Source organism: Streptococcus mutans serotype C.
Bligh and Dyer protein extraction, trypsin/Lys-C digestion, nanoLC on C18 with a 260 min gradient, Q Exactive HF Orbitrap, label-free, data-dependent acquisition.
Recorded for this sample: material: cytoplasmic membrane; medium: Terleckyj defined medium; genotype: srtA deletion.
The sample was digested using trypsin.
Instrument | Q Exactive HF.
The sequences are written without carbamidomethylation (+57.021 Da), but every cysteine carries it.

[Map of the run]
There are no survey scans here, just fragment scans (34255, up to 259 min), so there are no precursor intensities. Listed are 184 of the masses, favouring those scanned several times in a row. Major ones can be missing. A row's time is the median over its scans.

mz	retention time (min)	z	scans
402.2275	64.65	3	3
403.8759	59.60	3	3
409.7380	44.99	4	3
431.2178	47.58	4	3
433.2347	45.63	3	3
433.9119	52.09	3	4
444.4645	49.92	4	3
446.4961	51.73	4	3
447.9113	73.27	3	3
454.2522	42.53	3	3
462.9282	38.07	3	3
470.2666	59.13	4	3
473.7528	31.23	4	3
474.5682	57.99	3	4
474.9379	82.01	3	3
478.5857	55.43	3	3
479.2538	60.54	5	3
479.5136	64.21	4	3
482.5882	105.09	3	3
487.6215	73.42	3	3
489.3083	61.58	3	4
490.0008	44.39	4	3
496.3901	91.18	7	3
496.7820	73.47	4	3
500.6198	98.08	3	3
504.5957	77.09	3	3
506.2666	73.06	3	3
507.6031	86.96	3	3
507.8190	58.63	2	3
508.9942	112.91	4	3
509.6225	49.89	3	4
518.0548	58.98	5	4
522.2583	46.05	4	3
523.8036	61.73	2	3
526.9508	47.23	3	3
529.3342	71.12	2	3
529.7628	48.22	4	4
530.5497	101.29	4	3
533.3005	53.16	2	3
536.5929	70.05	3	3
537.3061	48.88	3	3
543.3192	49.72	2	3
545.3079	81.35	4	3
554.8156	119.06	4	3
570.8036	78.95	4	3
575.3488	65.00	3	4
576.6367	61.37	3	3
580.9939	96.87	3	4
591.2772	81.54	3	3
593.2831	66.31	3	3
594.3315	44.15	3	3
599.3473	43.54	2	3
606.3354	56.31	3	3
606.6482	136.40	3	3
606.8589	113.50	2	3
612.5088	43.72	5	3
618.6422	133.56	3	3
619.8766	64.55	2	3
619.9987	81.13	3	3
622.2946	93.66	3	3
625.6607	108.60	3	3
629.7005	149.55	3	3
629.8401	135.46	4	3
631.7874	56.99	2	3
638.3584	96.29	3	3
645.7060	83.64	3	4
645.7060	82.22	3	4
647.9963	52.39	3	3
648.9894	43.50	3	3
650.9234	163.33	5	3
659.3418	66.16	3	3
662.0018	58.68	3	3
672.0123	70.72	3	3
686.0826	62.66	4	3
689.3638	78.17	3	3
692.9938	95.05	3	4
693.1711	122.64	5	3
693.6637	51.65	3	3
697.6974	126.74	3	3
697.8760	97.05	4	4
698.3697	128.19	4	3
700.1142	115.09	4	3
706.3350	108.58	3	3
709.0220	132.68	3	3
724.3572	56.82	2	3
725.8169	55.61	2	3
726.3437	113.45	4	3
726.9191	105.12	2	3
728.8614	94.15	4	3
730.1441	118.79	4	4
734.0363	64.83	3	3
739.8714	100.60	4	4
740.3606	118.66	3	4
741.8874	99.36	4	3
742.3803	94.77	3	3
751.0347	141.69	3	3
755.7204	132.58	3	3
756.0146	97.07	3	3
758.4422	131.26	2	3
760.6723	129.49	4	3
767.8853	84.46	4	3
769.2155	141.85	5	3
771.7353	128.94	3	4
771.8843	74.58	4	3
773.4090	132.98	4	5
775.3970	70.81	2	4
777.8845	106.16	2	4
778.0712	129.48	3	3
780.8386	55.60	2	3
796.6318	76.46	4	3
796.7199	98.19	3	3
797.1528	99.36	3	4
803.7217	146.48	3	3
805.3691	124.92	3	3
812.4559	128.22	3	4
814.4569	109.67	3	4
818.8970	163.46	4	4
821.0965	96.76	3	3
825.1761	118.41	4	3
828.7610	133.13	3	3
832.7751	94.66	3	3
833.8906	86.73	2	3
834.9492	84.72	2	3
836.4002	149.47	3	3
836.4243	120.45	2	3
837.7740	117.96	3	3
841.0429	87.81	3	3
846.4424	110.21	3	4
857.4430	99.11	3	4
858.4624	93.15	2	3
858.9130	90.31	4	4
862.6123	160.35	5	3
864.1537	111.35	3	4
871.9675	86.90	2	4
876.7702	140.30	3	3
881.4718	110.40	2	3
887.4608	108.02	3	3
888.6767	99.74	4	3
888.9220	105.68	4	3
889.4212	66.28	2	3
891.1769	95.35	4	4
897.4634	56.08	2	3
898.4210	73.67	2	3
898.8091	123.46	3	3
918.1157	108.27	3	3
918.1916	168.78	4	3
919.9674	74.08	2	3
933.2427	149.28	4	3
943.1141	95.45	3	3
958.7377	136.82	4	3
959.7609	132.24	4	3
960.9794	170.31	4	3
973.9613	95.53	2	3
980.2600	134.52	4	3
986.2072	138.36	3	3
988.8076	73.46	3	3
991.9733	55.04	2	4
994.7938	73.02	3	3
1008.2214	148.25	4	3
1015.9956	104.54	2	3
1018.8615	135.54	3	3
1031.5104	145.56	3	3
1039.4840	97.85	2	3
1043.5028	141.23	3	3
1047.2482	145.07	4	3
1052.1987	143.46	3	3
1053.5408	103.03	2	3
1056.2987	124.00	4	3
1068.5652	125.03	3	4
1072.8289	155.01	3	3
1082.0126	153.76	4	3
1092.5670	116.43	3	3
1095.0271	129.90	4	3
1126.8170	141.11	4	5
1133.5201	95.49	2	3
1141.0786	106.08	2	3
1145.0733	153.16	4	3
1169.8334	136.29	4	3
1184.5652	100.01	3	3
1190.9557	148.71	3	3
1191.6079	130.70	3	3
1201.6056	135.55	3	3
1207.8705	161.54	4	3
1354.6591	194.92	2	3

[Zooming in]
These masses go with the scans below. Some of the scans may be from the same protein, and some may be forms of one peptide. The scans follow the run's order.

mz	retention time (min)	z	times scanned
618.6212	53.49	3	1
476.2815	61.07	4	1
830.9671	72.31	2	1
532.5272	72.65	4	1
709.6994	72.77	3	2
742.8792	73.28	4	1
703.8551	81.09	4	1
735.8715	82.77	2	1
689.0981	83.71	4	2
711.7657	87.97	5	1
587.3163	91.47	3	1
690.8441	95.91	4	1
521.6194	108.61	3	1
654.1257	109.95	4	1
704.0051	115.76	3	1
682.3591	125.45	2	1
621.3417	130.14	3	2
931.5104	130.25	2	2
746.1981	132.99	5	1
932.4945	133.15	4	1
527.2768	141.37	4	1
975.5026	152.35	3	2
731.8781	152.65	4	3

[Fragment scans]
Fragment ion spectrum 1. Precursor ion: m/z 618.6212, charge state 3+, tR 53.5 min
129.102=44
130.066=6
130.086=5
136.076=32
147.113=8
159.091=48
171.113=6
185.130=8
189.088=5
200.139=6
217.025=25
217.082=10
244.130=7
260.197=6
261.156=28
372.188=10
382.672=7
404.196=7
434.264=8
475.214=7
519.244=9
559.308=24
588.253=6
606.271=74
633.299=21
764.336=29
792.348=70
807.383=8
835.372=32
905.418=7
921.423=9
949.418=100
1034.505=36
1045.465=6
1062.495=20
Annotation: [(147.11, "y1 +K"), (261.16, "y2 +N"), (519.24, "y4 +EE"), (606.27, "y5 +S"), (792.35, "y6 +W"), (633.30, "b5"), (764.34, "b6 +M"), (382.67, "b6²⁺"), (835.37, "b7 +A"), (949.42, "b8 +N"), (475.21, "b8²⁺"), (1062.50, "b9 +I"), (129.10, "y1-H2O"), (130.09, "y1-NH3"), (244.13, "y2-NH3"), (372.19, "y3-H2O"), (588.25, "y5-H2O"), (1045.47, "b9-NH3"), (807.38, "a7"), (921.42, "a8"), (1034.51, "a9"), (189.09, "int. SE-CO"), (217.08, "int. SE"), (136.08, "imm. Y"), (159.09, "imm. W")]
Assignment: YSRPEMANIWSEENK
Assignment confidence: almost certain, 99%

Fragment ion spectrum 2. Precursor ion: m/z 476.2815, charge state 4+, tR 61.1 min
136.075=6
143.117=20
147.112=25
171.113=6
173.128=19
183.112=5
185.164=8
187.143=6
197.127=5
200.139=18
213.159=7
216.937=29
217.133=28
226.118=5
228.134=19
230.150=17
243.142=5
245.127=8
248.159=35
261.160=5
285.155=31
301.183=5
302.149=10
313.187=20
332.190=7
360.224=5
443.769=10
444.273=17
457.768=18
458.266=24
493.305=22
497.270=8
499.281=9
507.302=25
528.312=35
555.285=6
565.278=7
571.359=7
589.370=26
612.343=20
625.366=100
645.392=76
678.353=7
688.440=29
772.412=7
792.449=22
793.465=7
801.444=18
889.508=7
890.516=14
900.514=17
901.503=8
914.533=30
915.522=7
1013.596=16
Annotation: [(147.11, "y1 +K"), (248.16, "y2 +T"), (645.39, "y6"), (889.51, "y8 +PF"), (801.44, "b7"), (914.53, "b8 +L"), (457.77, "b8²⁺"), (1013.60, "b9 +V"), (507.30, "b9²⁺"), (230.15, "y2-H2O"), (285.16, "int. GLN"), (302.15, "int. PFG")]
Assignment: IKNKTESLVPFGLNITK
Assignment confidence: highly likely, 90%
Looks chimeric with: TKVIFVIPPVNAK (3+), giving y3 332.19, y5 528.31, b5 589.37, y6 625.37, b6 688.44

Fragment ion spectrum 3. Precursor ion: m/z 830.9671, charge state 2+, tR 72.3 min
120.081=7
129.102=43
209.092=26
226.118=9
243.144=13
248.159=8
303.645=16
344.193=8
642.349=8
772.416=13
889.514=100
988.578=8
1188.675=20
Compared with scan 2, this peptide measures about 241.18 Da lighter. Shared peaks include scan 2's y2 and y8. Moved by the same mass: scan 2's b9 to 772.42 (b7 here).
Annotation: [(248.16, "y2 +TK"), (889.51, "y8"), (988.58, "y9 +V"), (243.14, "b2 +NK"), (344.19, "b3 +T"), (772.42, "b7"), (129.10, "y1-H2O"), (226.12, "b2-NH3"), (120.08, "imm. F")]
Assignment: NKTESLVPFGLNITK
Assignment confidence: highly likely, 90%

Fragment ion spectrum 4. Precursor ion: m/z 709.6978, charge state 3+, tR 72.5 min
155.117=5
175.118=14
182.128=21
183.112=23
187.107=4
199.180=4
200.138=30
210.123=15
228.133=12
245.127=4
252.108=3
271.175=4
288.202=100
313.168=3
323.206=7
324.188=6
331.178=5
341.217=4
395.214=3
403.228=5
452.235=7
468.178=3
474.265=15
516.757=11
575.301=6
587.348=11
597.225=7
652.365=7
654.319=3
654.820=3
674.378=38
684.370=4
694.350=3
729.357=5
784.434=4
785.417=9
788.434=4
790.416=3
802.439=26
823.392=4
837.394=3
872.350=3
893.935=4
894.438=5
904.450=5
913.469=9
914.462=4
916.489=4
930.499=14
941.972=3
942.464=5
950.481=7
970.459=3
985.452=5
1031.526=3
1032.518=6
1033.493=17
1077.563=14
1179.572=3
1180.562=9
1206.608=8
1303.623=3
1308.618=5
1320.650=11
Annotation: [(175.12, "y1 +R"), (288.20, "y2 +I"), (403.23, "y3 +D"), (474.27, "y4 +A"), (587.35, "y5 +I"), (674.38, "y6 +S"), (802.44, "y7 +Q"), (930.50, "y8 +Q"), (1077.56, "y9 +F"), (1206.61, "y10 +E"), (1320.65, "y11 +N"), (729.36, "y12²⁺ +H"), (837.39, "y14²⁺ +TD"), (893.94, "y15²⁺ +L"), (950.48, "y16²⁺ +I"), (228.13, "b2 +QV"), (341.22, "b3 +I"), (271.18, "y2-NH3"), (784.43, "y7-H2O"), (785.42, "y7-NH3"), (913.47, "y8-NH3"), (1303.62, "y11-NH3"), (941.97, "y16-NH3²⁺"), (210.12, "b2-H2O"), (323.21, "b3-H2O"), (324.19, "b3-NH3"), (652.37, "b6-H2O"), (395.21, "b7-H2O²⁺"), (904.45, "b8-NH3"), (452.24, "b8-H2O²⁺"), (1033.49, "b9-NH3"), (516.76, "b9-H2O²⁺"), (1179.57, "b10-H2O"), (1180.56, "b10-NH3"), (1308.62, "b11-NH3"), (654.32, "b11-H2O²⁺"), (200.14, "a2"), (252.11, "int. HN"), (468.18, "int. TDHN"), (654.82, "b11-H2O²⁺ iso1"), (894.44, "y15²⁺ iso1")]
Assignment: QVILTDHNEFQQSIADIR
Assignment confidence: almost certain, 99%
Looks chimeric with: KAMPFVNQNDDDAFKIYN (3+), giving b3 331.18, b5 575.30, y5 684.37, y8 985.45

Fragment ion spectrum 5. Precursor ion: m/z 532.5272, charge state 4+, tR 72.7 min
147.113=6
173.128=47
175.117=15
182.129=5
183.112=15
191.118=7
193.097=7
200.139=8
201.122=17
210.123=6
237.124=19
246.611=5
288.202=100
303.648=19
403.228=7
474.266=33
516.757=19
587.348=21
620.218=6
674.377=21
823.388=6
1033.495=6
Same neutral mass as scan 4, at another charge and at about the same time. The peaks in common include that scan's y1, y2, y3, y4, y5 and y6.
Annotation: [(175.12, "y1 +R"), (288.20, "y2 +I"), (403.23, "y3 +D"), (474.27, "y4 +A"), (587.35, "y5 +I"), (674.38, "y6 +S"), (210.12, "b2-H2O"), (1033.50, "b9-NH3"), (516.76, "b9-H2O²⁺"), (200.14, "a2"), (173.13, "int. SI-CO"), (183.11, "int. SI-H2O"), (201.12, "int. SI")]
Assignment: QVILTDHNEFQQSIADIR
Assignment confidence: highly likely, 90%

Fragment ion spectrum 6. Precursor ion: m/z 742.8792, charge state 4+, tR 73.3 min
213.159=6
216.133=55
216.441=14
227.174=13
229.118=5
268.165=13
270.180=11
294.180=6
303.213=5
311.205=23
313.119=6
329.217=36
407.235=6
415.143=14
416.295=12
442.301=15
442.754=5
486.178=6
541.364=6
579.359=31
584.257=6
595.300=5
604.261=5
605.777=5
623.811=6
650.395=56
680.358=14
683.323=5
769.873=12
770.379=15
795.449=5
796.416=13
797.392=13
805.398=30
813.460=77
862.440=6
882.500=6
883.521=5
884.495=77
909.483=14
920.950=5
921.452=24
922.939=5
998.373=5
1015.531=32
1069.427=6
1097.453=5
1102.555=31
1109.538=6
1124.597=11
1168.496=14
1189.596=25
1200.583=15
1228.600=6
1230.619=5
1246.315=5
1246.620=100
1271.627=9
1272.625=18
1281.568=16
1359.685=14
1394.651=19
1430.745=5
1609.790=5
Annotation: [(303.21, "y2 +KR"), (416.30, "y3 +L"), (579.36, "y4 +Y"), (650.40, "y5 +A"), (813.46, "y6 +Y"), (407.24, "y6²⁺"), (884.50, "y7 +A"), (442.75, "y7²⁺"), (1015.53, "y8 +M"), (1102.56, "y9 +S"), (1189.60, "y10 +S"), (595.30, "y10²⁺"), (1246.62, "y11 +G"), (623.81, "y11²⁺"), (1359.69, "y12 +I"), (680.36, "y12²⁺"), (1430.75, "y13 +A"), (922.94, "y17²⁺"), (216.13, "b2 +SK"), (329.22, "b3 +I"), (442.30, "b4 +L"), (541.36, "b5 +V"), (769.87, "b14²⁺"), (1609.79, "b15 +A"), (805.40, "b15²⁺"), (797.39, "b23³⁺"), (1228.60, "y11-H2O"), (311.21, "b3-H2O"), (213.16, "int. LV"), (227.17, "int. IL"), (415.14, "int. PDSD"), (486.18, "int. PDSDA"), (770.38, "b14²⁺ iso1")]
Assignment: SKILVFGHQNPDSDAIGSSMAYAYLKR
Assignment confidence: almost certain, 99%

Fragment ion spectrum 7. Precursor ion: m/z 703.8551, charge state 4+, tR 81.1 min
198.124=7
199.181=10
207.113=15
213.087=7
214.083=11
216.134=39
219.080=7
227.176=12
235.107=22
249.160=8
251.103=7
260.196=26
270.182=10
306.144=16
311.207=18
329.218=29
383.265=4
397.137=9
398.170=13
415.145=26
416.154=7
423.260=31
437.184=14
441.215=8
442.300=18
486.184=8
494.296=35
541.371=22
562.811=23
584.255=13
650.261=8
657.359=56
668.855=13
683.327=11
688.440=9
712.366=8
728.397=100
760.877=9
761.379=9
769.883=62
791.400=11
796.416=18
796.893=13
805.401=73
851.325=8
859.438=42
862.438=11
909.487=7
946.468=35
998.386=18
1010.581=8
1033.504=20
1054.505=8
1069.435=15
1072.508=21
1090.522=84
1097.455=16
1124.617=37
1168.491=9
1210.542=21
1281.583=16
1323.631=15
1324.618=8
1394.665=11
Relative to scan 6, this peptide measures about 156.10 Da lighter. The peaks in common include that scan's b2, b3, b4, b5, b14²⁺ and b15²⁺. Moved by the same mass: scan 6's y3 to 260.20 (y2 here), y4 to 423.26 (y3 here), y5 to 494.30 (y4 here), y6 to 657.36 (y5 here), y7 to 728.40 (y6 here).
Annotation: [(260.20, "y2 +LK"), (423.26, "y3 +Y"), (494.30, "y4 +A"), (657.36, "y5 +Y"), (728.40, "y6 +A"), (859.44, "y7 +M"), (946.47, "y8 +S"), (1033.50, "y9 +S"), (1090.52, "y10 +G"), (216.13, "b2 +SK"), (329.22, "b3 +I"), (442.30, "b4 +L"), (541.37, "b5 +V"), (688.44, "b6 +F"), (1010.58, "b9 +GHQ"), (1124.62, "b10 +N"), (562.81, "b10²⁺"), (668.86, "b12²⁺ +PD"), (712.37, "b13²⁺ +S"), (769.88, "b14²⁺ +D"), (805.40, "b15²⁺ +A"), (1072.51, "y10-H2O"), (198.12, "b2-H2O"), (311.21, "b3-H2O"), (760.88, "b14-H2O²⁺"), (796.89, "b15-NH3²⁺"), (199.18, "int. IL-CO"), (207.11, "int. AY-CO"), (213.09, "int. PD"), (219.08, "int. SM"), (227.18, "int. IL"), (235.11, "int. AY"), (306.14, "int. AYA"), (398.17, "int. YAY"), (415.15, "int. PDSD"), (437.18, "int. MAYA"), (486.18, "int. PDSDA"), (761.38, "b14-H2O²⁺ iso1")]
Assignment: SKILVFGHQNPDSDAIGSSMAYAYLK
Assignment confidence: almost certain, 99%

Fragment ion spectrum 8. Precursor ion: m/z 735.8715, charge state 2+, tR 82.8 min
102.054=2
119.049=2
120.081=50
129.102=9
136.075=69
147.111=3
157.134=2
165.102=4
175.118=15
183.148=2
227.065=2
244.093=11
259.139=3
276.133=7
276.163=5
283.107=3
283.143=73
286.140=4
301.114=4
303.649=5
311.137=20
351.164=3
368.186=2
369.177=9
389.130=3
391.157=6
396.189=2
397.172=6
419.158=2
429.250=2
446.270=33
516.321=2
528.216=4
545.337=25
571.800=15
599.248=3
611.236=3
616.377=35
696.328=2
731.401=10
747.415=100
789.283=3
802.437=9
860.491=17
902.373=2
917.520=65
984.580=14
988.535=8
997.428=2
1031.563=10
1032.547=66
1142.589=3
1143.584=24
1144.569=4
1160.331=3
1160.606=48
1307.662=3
Annotation: nothing assigned
Assignment: no confident match

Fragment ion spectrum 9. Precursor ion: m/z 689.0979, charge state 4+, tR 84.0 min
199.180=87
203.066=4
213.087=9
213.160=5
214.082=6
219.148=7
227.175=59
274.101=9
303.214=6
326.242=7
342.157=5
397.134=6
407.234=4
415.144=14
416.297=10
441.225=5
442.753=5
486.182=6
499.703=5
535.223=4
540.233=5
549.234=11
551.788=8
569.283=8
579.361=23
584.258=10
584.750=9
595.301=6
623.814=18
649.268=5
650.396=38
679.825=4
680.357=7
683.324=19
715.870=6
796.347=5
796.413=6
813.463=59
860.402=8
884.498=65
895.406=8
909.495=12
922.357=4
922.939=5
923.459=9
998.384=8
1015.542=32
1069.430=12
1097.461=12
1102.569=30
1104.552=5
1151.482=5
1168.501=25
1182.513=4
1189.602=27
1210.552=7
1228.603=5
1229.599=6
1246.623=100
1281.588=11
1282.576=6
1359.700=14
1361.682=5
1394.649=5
Relative to scan 6, this peptide measures about 215.13 Da lighter. Recurring here: scan 6's y9, y10, y10²⁺, y11, y11²⁺, y12, y12²⁺ and y17²⁺. Moved by the same mass: that scan's b4 to 227.18 (b2 here), b5 to 326.24 (b3 here).
Annotation: [(303.21, "y2 +KR"), (416.30, "y3 +L"), (579.36, "y4 +Y"), (650.40, "y5 +A"), (813.46, "y6 +Y"), (407.23, "y6²⁺"), (884.50, "y7 +A"), (442.75, "y7²⁺"), (1015.54, "y8 +M"), (1102.57, "y9 +S"), (551.79, "y9²⁺"), (1189.60, "y10 +S"), (595.30, "y10²⁺"), (1246.62, "y11 +G"), (623.81, "y11²⁺"), (1359.70, "y12 +I"), (680.36, "y12²⁺"), (715.87, "y13²⁺ +A"), (922.94, "y17²⁺"), (227.18, "b2 +IL"), (326.24, "b3 +V"), (909.50, "b8"), (1228.60, "y11-H2O"), (1229.60, "y11-NH3"), (1104.55, "b10-NH3"), (199.18, "a2"), (203.07, "int. DS"), (213.09, "int. PD"), (213.16, "int. LV"), (274.10, "int. SDA"), (342.16, "int. FGH"), (415.14, "int. PDSD"), (441.23, "int. VFGH"), (486.18, "int. PDSDA")]
Assignment: ILVFGHQNPDSDAIGSSMAYAYLKR
Assignment confidence: almost certain, 99%

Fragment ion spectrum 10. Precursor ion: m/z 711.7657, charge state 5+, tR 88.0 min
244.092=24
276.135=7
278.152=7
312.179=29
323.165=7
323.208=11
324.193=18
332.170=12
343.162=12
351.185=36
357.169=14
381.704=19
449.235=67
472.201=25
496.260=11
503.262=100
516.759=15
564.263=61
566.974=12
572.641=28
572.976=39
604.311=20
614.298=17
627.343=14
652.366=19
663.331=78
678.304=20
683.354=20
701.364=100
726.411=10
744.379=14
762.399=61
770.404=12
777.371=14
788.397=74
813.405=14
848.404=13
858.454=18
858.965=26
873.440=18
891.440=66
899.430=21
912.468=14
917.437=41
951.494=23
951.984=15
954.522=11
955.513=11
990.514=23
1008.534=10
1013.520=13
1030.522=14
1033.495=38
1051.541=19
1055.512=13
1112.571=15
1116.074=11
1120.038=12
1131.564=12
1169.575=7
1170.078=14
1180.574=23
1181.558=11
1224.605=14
Annotation: [(312.18, "y2 +HR"), (449.24, "y3 +H"), (564.26, "y4 +D"), (663.33, "y5 +V"), (332.17, "y5²⁺"), (762.40, "y6 +V"), (381.70, "y6²⁺"), (891.44, "y7 +E"), (990.51, "y8 +V"), (858.45, "y14²⁺"), (572.64, "y14³⁺"), (951.49, "y16²⁺ +AD"), (1051.54, "y18²⁺ +SI"), (701.36, "y18³⁺"), (323.17, "y5-H2O²⁺"), (744.38, "y6-H2O"), (873.44, "y7-H2O"), (323.21, "b3-H2O"), (324.19, "b3-NH3"), (652.37, "b6-H2O"), (1033.50, "b9-NH3"), (516.76, "b9-H2O²⁺"), (1180.57, "b10-NH3"), (1224.61, "b21-H2O²⁺"), (244.09, "int. NE"), (276.14, "int. FQ"), (572.98, "y14³⁺ iso1")]
Assignment: QVILTDHNEFQQSIADIREVEVVEVVDHHR
Assignment confidence: highly likely, 90%

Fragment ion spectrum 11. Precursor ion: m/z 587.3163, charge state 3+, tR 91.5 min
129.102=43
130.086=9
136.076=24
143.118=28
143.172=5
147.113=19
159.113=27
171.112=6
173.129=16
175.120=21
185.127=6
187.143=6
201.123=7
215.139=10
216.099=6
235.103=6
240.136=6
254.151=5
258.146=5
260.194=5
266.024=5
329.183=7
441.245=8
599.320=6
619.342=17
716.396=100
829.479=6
Annotation: [(147.11, "y1 +K"), (619.34, "y5"), (716.40, "y6 +P"), (829.48, "y7 +I"), (201.12, "b2 +IS"), (258.15, "b3 +G"), (329.18, "b4 +A"), (599.32, "b7 +VGN"), (129.10, "y1-H2O"), (130.09, "y1-NH3"), (240.14, "b3-H2O"), (173.13, "a2"), (143.12, "int. AV-CO"), (171.11, "int. AV"), (216.10, "int. SGA")]
Assignment: ISGAVGNFANIPPFVEK
Assignment confidence: almost certain, 99%

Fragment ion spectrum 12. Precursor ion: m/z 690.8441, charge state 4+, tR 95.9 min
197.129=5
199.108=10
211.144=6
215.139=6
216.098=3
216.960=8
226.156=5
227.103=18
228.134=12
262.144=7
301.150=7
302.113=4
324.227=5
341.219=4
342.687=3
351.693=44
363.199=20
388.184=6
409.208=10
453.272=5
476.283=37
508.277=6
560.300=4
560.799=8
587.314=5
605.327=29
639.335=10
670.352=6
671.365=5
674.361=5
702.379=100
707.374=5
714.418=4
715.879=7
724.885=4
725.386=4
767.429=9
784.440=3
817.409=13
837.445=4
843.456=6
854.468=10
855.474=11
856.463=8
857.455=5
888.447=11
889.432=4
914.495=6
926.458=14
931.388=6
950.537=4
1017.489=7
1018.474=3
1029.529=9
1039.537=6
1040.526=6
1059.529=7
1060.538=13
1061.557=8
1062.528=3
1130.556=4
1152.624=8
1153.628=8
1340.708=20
Annotation: [(363.20, "y3 +TSR"), (476.28, "y4 +I"), (605.33, "y5 +E"), (702.38, "y6 +P"), (351.69, "y6²⁺"), (817.41, "y7 +D"), (409.21, "y7²⁺"), (888.45, "y8 +A"), (1017.49, "y9 +E"), (1340.71, "y12 +PLL"), (301.15, "b3 +TAQ"), (388.18, "b4 +S"), (931.39, "b8"), (587.31, "y5-H2O"), (342.69, "y6-H2O²⁺"), (197.13, "int. IT-H2O"), (199.11, "int. PE-CO"), (211.14, "int. PL"), (215.14, "int. IT"), (216.10, "int. QS"), (226.16, "int. KP"), (227.10, "int. PE"), (228.13, "int. QV"), (302.11, "int. WD"), (324.23, "int. PLL"), (453.27, "int. PLLE"), (639.34, "int. PLLEAD")]
Assignment: TAQSWDNQVDFKPLLEADPEITSR
Assignment confidence: almost certain, 99%

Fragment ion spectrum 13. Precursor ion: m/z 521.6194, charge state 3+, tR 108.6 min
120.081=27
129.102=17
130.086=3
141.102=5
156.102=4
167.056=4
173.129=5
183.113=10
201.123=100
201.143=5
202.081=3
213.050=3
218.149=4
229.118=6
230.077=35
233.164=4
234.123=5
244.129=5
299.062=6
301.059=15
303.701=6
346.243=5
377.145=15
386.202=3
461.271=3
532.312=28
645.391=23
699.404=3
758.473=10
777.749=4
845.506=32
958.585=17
Annotation: [(218.15, "y2 +AK"), (346.24, "y3 +K"), (461.27, "y4 +D"), (532.31, "y5 +A"), (645.39, "y6 +I"), (758.47, "y7 +I"), (845.51, "y8 +S"), (958.59, "y9 +L"), (229.12, "b2 +DL"), (129.10, "y1-H2O"), (130.09, "y1-NH3"), (201.12, "a2"), (202.08, "int. DN-CO"), (230.08, "int. DN"), (244.13, "int. DK"), (377.15, "int. DNF"), (386.20, "int. ADKA"), (120.08, "imm. F")]
Assignment: DLDNFLSIIADKAK
Assignment confidence: almost certain, 99%

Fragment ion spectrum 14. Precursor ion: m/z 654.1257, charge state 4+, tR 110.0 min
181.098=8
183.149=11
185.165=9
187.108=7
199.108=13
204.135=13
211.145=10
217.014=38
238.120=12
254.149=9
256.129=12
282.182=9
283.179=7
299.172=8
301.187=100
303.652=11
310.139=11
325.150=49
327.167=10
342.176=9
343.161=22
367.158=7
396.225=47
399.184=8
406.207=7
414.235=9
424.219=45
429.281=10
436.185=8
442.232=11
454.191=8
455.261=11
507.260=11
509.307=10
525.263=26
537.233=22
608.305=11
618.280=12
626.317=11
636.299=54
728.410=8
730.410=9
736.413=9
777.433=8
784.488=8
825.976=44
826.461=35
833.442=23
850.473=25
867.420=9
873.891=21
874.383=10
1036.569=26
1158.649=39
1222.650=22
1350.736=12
Annotation: nothing assigned
Assignment: none found

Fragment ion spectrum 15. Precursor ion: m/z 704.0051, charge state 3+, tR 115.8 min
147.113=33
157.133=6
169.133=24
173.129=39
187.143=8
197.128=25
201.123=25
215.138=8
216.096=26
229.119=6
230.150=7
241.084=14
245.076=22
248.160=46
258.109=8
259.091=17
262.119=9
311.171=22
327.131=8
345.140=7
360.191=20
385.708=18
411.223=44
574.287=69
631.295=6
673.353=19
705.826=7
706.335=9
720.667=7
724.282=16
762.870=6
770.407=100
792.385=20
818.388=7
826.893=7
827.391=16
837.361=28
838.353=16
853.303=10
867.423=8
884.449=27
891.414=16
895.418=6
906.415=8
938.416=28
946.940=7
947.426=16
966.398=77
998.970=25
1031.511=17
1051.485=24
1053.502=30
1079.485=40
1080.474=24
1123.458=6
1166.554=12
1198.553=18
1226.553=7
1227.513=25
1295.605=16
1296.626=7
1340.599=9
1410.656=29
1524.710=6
Annotation: [(147.11, "y1 +K"), (248.16, "y2 +T"), (411.22, "y3 +Y"), (574.29, "y4 +Y"), (673.35, "y5 +V"), (770.41, "y6 +P"), (385.71, "y6²⁺"), (884.45, "y7 +N"), (1031.51, "y8 +F"), (1410.66, "y11 +DE[+21.9819]I"), (705.83, "y11²⁺"), (826.89, "y13²⁺ +EI"), (891.41, "y14²⁺ +E"), (201.12, "b2 +LS"), (966.40, "b8"), (1079.49, "b9 +I"), (1226.55, "b10 +F"), (1340.60, "b11 +N"), (230.15, "y2-H2O"), (867.42, "y7-NH3"), (311.17, "b3-H2O"), (173.13, "a2"), (1051.49, "a9"), (1198.55, "a10"), (169.13, "int. PV-CO"), (197.13, "int. PV"), (216.10, "int. SQ"), (229.12, "int. ID"), (241.08, "int. EE-H2O"), (258.11, "int. QE"), (259.09, "int. EE"), (262.12, "int. FN"), (327.13, "int. YY"), (345.14, "int. SQE"), (360.19, "int. PVY")]
Assignment: LSQEEIDEIFNPVYYTK with a sodium ion in place of a proton (+21.982 Da) (unlocalised)
Assignment confidence: highly likely, 90%

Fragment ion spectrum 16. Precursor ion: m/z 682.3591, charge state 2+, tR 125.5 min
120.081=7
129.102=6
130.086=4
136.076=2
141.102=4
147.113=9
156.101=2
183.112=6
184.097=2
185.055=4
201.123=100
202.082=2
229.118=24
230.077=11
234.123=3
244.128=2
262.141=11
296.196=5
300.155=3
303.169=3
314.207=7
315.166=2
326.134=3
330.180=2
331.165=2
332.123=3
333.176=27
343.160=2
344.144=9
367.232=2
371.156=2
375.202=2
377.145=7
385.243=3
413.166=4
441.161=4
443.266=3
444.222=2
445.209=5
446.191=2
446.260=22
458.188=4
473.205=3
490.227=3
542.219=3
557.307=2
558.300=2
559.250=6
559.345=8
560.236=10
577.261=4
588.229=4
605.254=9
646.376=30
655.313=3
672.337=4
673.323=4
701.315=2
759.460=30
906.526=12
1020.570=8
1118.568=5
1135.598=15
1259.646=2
Relative to scan 13, this peptide measures about 199.13 Da lighter. Recurring here: scan 13's b2. Shifted by that mass: scan 13's y3 to 147.11 (y1 here), y4 to 262.14 (y2 here), y5 to 333.18 (y3 here), y6 to 446.26 (y4 here), y7 to 559.35 (y5 here).
Annotation: [(147.11, "y1 +K"), (262.14, "y2 +D"), (333.18, "y3 +A"), (446.26, "y4 +I"), (559.35, "y5 +I"), (646.38, "y6 +S"), (759.46, "y7 +L"), (906.53, "y8 +F"), (1020.57, "y9 +N"), (1135.60, "y10 +D"), (229.12, "b2 +DL"), (344.14, "b3 +D"), (458.19, "b4 +N"), (605.25, "b5 +F"), (129.10, "y1-H2O"), (130.09, "y1-NH3"), (244.13, "y2-H2O"), (315.17, "y3-H2O"), (1118.57, "y10-NH3"), (326.13, "b3-H2O"), (441.16, "b4-NH3"), (588.23, "b5-NH3"), (701.32, "b6-NH3"), (201.12, "a2"), (577.26, "a5"), (202.08, "int. DN-CO"), (230.08, "int. DN"), (296.20, "int. LSI-H2O"), (300.16, "int. IAD"), (314.21, "int. LSI"), (343.16, "int. LDN"), (375.20, "int. NFL"), (377.15, "int. DNF"), (385.24, "int. SIIA"), (490.23, "int. LDNF"), (120.08, "imm. F")]
Assignment: DLDNFLSIIADK
Assignment confidence: almost certain, 99%

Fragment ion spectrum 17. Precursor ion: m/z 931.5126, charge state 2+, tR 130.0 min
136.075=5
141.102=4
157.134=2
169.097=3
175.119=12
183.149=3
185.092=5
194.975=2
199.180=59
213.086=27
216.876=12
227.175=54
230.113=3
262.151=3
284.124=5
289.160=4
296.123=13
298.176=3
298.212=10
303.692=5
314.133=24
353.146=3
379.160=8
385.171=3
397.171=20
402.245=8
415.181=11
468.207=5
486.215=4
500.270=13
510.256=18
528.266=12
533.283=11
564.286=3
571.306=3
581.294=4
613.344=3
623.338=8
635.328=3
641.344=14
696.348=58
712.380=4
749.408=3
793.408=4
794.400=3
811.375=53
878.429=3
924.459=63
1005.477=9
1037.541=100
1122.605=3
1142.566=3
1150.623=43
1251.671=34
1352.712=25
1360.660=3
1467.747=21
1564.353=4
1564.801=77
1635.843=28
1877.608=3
Annotation: [(175.12, "y1 +R"), (289.16, "y2 +N"), (402.25, "y3 +L"), (533.28, "y4 +M"), (696.35, "y5 +Y"), (811.38, "y6 +D"), (924.46, "y7 +I"), (1037.54, "y8 +L"), (1150.62, "y9 +I"), (1251.67, "y10 +T"), (1352.71, "y11 +T"), (1467.75, "y12 +D"), (1564.80, "y13 +P"), (1635.84, "y14 +A"), (227.18, "b2 +II"), (298.21, "b3 +A"), (712.38, "b7"), (199.18, "a2"), (141.10, "int. AP-CO"), (169.10, "int. AP"), (185.09, "int. PD-CO"), (213.09, "int. PD"), (284.12, "int. APD"), (296.12, "int. PDT-H2O"), (314.13, "int. PDT"), (385.17, "int. APDT"), (415.18, "int. PDTT"), (528.27, "int. PDTTI"), (641.34, "int. PDTTIL"), (136.08, "imm. Y")]
Assignment: IIAPDTTILIDYMLNR
Assignment confidence: almost certain, 99%

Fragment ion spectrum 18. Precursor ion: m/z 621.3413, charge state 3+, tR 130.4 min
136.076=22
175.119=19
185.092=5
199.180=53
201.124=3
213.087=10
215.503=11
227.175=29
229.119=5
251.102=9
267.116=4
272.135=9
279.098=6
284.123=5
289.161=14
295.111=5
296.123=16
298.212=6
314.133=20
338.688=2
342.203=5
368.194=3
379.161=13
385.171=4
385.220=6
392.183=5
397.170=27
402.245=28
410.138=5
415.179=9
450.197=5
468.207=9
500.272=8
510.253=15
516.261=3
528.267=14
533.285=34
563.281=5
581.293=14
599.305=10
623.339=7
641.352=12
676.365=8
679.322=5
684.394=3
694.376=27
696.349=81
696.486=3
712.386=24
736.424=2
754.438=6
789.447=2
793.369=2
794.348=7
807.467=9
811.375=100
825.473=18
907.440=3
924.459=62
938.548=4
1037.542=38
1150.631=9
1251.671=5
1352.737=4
The same neutral mass as scan 17, in a different charge state and at about the same time. The peaks in common include scan 17's y3, y4, y5, y6, y7, y8, y9 and y10.
Annotation: [(175.12, "y1 +R"), (289.16, "y2 +N"), (402.25, "y3 +L"), (533.29, "y4 +M"), (696.35, "y5 +Y"), (811.38, "y6 +D"), (924.46, "y7 +I"), (1037.54, "y8 +L"), (1150.63, "y9 +I"), (1251.67, "y10 +T"), (227.18, "b2 +II"), (298.21, "b3 +A"), (712.39, "b7"), (825.47, "b8 +I"), (938.55, "b9 +L"), (272.14, "y2-NH3"), (385.22, "y3-NH3"), (516.26, "y4-NH3"), (679.32, "y5-NH3"), (793.37, "y6-H2O"), (794.35, "y6-NH3"), (907.44, "y7-NH3"), (694.38, "b7-H2O"), (807.47, "b8-H2O"), (199.18, "a2"), (684.39, "a7"), (185.09, "int. PD-CO"), (201.12, "int. ID-CO"), (213.09, "int. PD"), (229.12, "int. ID"), (251.10, "int. DY-CO"), (267.12, "int. YM-CO"), (279.10, "int. DY"), (284.12, "int. APD"), (295.11, "int. YM"), (296.12, "int. PDT-H2O"), (314.13, "int. PDT"), (342.20, "int. LID"), (385.17, "int. APDT"), (392.18, "int. IDY"), (410.14, "int. DYM"), (415.18, "int. PDTT"), (528.27, "int. PDTTI"), (641.35, "int. PDTTIL"), (136.08, "imm. Y")]
Assignment: IIAPDTTILIDYMLNR
Assignment confidence: almost certain, 99%

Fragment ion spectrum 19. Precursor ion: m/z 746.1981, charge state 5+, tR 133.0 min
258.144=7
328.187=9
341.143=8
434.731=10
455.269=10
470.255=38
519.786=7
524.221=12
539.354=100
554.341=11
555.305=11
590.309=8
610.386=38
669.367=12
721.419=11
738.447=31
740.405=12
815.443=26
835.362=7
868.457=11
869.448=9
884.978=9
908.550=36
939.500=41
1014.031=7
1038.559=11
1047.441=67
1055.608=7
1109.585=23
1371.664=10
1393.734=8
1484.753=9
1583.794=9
Annotation: [(539.35, "y5"), (610.39, "y6 +A"), (738.45, "y7 +Q"), (908.55, "y9 +GI"), (1055.61, "y10 +F"), (455.27, "b4"), (554.34, "b5 +V"), (669.37, "b6 +D"), (740.41, "b7 +A"), (868.46, "b8 +Q"), (434.73, "b8²⁺"), (939.50, "b9 +A"), (470.26, "b9²⁺"), (1038.56, "b10 +V"), (519.79, "b10²⁺"), (1109.59, "b11 +A"), (555.31, "b11²⁺"), (1393.73, "b14 +LGN"), (721.42, "y7-NH3"), (328.19, "int. VLD"), (341.14, "int. PNE")]
Assignment: RQLGVDAQAVALGNPNEETAFVLDYFGIQAPPVVK
Assignment confidence: highly likely, 90%

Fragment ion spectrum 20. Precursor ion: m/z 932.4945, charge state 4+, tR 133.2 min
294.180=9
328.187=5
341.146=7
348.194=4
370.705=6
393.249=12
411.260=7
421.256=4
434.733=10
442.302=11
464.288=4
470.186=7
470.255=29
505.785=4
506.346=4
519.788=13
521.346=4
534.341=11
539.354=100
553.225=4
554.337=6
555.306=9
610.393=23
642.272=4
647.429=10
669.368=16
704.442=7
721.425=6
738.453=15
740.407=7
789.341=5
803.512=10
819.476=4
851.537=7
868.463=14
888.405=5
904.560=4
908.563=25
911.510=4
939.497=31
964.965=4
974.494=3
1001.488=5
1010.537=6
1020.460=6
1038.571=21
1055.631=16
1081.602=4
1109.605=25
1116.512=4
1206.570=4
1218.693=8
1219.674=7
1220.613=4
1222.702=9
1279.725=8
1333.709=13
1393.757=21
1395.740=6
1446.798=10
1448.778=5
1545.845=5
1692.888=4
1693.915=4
The same neutral mass as scan 19, in a different charge state and at about the same time. Recurring here: scan 19's b11, b11²⁺, b14, y5, y6, y7, y9 and y10.
Annotation: [(442.30, "y4"), (539.35, "y5 +P"), (610.39, "y6 +A"), (738.45, "y7 +Q"), (851.54, "y8 +I"), (908.56, "y9 +G"), (1055.63, "y10 +F"), (1218.69, "y11 +Y"), (1333.71, "y12 +D"), (1446.80, "y13 +L"), (554.34, "b5"), (669.37, "b6 +D"), (740.41, "b7 +A"), (370.71, "b7²⁺"), (868.46, "b8 +Q"), (434.73, "b8²⁺"), (939.50, "b9 +A"), (470.26, "b9²⁺"), (1038.57, "b10 +V"), (519.79, "b10²⁺"), (1109.61, "b11 +A"), (555.31, "b11²⁺"), (1222.70, "b12 +L"), (1279.73, "b13 +G"), (1393.76, "b14 +N"), (721.43, "y7-NH3"), (911.51, "a9"), (294.18, "int. PPV"), (328.19, "int. VLD"), (341.15, "int. PNE"), (393.25, "int. PPVV"), (470.19, "int. PNEE"), (642.27, "int. PNEETA")]
Assignment: RQLGVDAQAVALGNPNEETAFVLDYFGIQAPPVVK
Assignment confidence: almost certain, 99%

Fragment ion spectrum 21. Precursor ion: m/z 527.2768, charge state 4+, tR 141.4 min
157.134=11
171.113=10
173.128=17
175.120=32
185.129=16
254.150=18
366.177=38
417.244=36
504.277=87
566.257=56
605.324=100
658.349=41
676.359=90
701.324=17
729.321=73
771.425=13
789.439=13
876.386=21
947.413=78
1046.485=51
Annotation: [(175.12, "y1 +R"), (417.24, "y3 +IE"), (504.28, "y4 +S"), (605.32, "y5 +T"), (676.36, "y6 +A"), (789.44, "y7 +I"), (366.18, "b3 +DLH"), (566.26, "b5 +AE"), (729.32, "b6 +Y"), (876.39, "b7 +F"), (947.41, "b8 +A"), (1046.49, "b9 +V"), (658.35, "y6-H2O"), (771.43, "y7-H2O"), (701.32, "a6"), (157.13, "int. LA-CO"), (171.11, "int. AV"), (185.13, "int. LA")]
Assignment: DLHAEYFAVLASIATSIER
Assignment confidence: almost certain, 99%

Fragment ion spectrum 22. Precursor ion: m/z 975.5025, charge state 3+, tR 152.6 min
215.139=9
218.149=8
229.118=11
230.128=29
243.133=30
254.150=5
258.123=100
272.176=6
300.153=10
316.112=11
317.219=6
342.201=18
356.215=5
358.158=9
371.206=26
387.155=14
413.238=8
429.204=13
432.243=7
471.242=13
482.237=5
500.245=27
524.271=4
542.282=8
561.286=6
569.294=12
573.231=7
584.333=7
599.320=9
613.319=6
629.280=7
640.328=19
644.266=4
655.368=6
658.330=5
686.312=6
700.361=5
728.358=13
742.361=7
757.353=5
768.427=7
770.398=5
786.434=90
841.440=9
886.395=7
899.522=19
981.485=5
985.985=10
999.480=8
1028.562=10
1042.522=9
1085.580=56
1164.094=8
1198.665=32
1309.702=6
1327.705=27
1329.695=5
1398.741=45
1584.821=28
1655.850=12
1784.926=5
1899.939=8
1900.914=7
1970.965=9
Annotation: [(218.15, "y2 +AK"), (317.22, "y3 +V"), (432.24, "y4 +D"), (561.29, "y5 +E"), (786.43, "y7 +PK"), (899.52, "y8 +I"), (1028.56, "y9 +E"), (1085.58, "y10 +G"), (1198.67, "y11 +L"), (1327.71, "y12 +E"), (1398.74, "y13 +A"), (1584.82, "y14 +W"), (1655.85, "y15 +A"), (1899.94, "y17 +DE"), (1970.97, "y18 +A"), (985.99, "y18²⁺"), (1042.52, "y19²⁺ +L"), (258.12, "b2 +AW"), (371.21, "b3 +L"), (500.25, "b4 +E"), (599.32, "b5 +V"), (728.36, "b6 +E"), (841.44, "b7 +I"), (768.43, "y7-H2O"), (1309.70, "y12-H2O"), (482.24, "b4-H2O"), (230.13, "a2"), (700.36, "a6"), (215.14, "int. LE-CO"), (229.12, "int. EV"), (243.13, "int. LE"), (300.15, "int. LAD"), (316.11, "int. ADE"), (342.20, "int. LEV"), (356.22, "int. EIL"), (358.16, "int. EVE"), (413.24, "int. ILAD"), (471.24, "int. LEVE"), (569.29, "int. PKEDV"), (640.33, "int. PKEDVA")]
Assignment: AWLEVEILADEAWAELGEIPKEDVAK
Assignment confidence: almost certain, 99%

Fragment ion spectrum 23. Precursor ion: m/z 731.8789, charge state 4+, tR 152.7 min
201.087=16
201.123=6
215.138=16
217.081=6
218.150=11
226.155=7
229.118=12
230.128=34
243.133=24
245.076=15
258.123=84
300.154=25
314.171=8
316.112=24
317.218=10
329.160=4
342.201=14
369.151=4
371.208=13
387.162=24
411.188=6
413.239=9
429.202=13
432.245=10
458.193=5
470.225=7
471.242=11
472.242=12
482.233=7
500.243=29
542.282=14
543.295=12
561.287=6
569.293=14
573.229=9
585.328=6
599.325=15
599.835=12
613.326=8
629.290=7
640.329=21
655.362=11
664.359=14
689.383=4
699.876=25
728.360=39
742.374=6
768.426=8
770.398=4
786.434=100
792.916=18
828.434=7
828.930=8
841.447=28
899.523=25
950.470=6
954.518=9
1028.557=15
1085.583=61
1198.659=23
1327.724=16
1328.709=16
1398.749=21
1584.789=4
Same neutral mass as scan 22, at another charge and at about the same time. Shared peaks include that scan's y4, y5, y7, y8, y9, y10, y11 and y13.
Annotation: [(218.15, "y2 +AK"), (317.22, "y3 +V"), (432.25, "y4 +D"), (561.29, "y5 +E"), (689.38, "y6 +K"), (786.43, "y7 +P"), (899.52, "y8 +I"), (1028.56, "y9 +E"), (1085.58, "y10 +G"), (543.30, "y10²⁺"), (1198.66, "y11 +L"), (599.84, "y11²⁺"), (664.36, "y12²⁺ +E"), (1398.75, "y13 +A"), (699.88, "y13²⁺"), (792.92, "y14²⁺ +W"), (828.43, "y15²⁺ +A"), (950.47, "y17²⁺ +DE"), (258.12, "b2 +AW"), (371.21, "b3 +L"), (728.36, "b6 +EVE"), (841.45, "b7 +I"), (201.12, "y2-NH3"), (768.43, "y7-H2O"), (230.13, "a2"), (201.09, "int. EA"), (215.14, "int. LE-CO"), (217.08, "int. DE-CO"), (226.16, "int. PK"), (229.12, "int. EV"), (243.13, "int. LE"), (245.08, "int. DE"), (300.15, "int. LAD"), (314.17, "int. AEL"), (316.11, "int. ADE"), (329.16, "int. AWA"), (342.20, "int. LEV"), (413.24, "int. ILAD"), (470.23, "int. PKED"), (471.24, "int. LEVE"), (472.24, "int. KEDV"), (569.29, "int. PKEDV"), (640.33, "int. PKEDVA"), (828.93, "y15²⁺ iso1")]
Assignment: AWLEVEILADEAWAELGEIPKEDVAK
Assignment confidence: almost certain, 99%

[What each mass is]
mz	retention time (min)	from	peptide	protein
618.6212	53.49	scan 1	YSRPEMANIWSEENK	purB
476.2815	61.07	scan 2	IKNKTESLVPFGLNITK	plsY
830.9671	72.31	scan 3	NKTESLVPFGLNITK	plsY
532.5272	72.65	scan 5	QVILTDHNEFQQSIADIR	ppaC
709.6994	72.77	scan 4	QVILTDHNEFQQSIADIR	ppaC
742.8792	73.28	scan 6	SKILVFGHQNPDSDAIGSSMAYAYLKR	ppaC
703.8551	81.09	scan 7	SKILVFGHQNPDSDAIGSSMAYAYLK	ppaC
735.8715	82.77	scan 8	unknown	-
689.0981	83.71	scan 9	ILVFGHQNPDSDAIGSSMAYAYLKR	ppaC
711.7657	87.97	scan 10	QVILTDHNEFQQSIADIREVEVVEVVDHHR	ppaC
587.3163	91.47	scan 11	ISGAVGNFANIPPFVEK	purB
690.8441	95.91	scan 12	TAQSWDNQVDFKPLLEADPEITSR	purB
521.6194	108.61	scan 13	DLDNFLSIIADKAK	purB
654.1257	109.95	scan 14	unknown	-
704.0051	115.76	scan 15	LSQEEIDEIFNPVYYTK with a sodium ion in place of a proton (+21.982 Da); the site is not settled	purB
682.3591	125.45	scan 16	DLDNFLSIIADK	purB
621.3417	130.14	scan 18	IIAPDTTILIDYMLNR	purB
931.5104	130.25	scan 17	IIAPDTTILIDYMLNR	purB
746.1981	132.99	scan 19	RQLGVDAQAVALGNPNEETAFVLDYFGIQAPPVVK	ppaC
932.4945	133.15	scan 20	RQLGVDAQAVALGNPNEETAFVLDYFGIQAPPVVK	ppaC
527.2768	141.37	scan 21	DLHAEYFAVLASIATSIER	purB
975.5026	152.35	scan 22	AWLEVEILADEAWAELGEIPKEDVAK	purB
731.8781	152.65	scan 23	AWLEVEILADEAWAELGEIPKEDVAK	purB

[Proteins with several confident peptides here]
- Scans 1, 11, 12, 13, 15, 16, 17, 18, 21, 22 and 23: 9 peptides of Adenylosuccinate lyase (purB, P72478). These scans cover residues 5-19, 22-47, 116-129, 180-196, 217-235, 311-326 and 379-419 of its 432 residues.
- Scans 2 and 3: 2 peptides of Glycerol-3-phosphate acyltransferase (plsY, P59255). These scans cover residues 192-208 of its 212 residues.
- Scans 4, 5, 6, 7, 9, 10, 19 and 20: 6 peptides of Probable manganese-dependent inorganic pyrophosphatase (ppaC, O68579). These scans cover residues 2-62 and 71-100 of its 310 residues.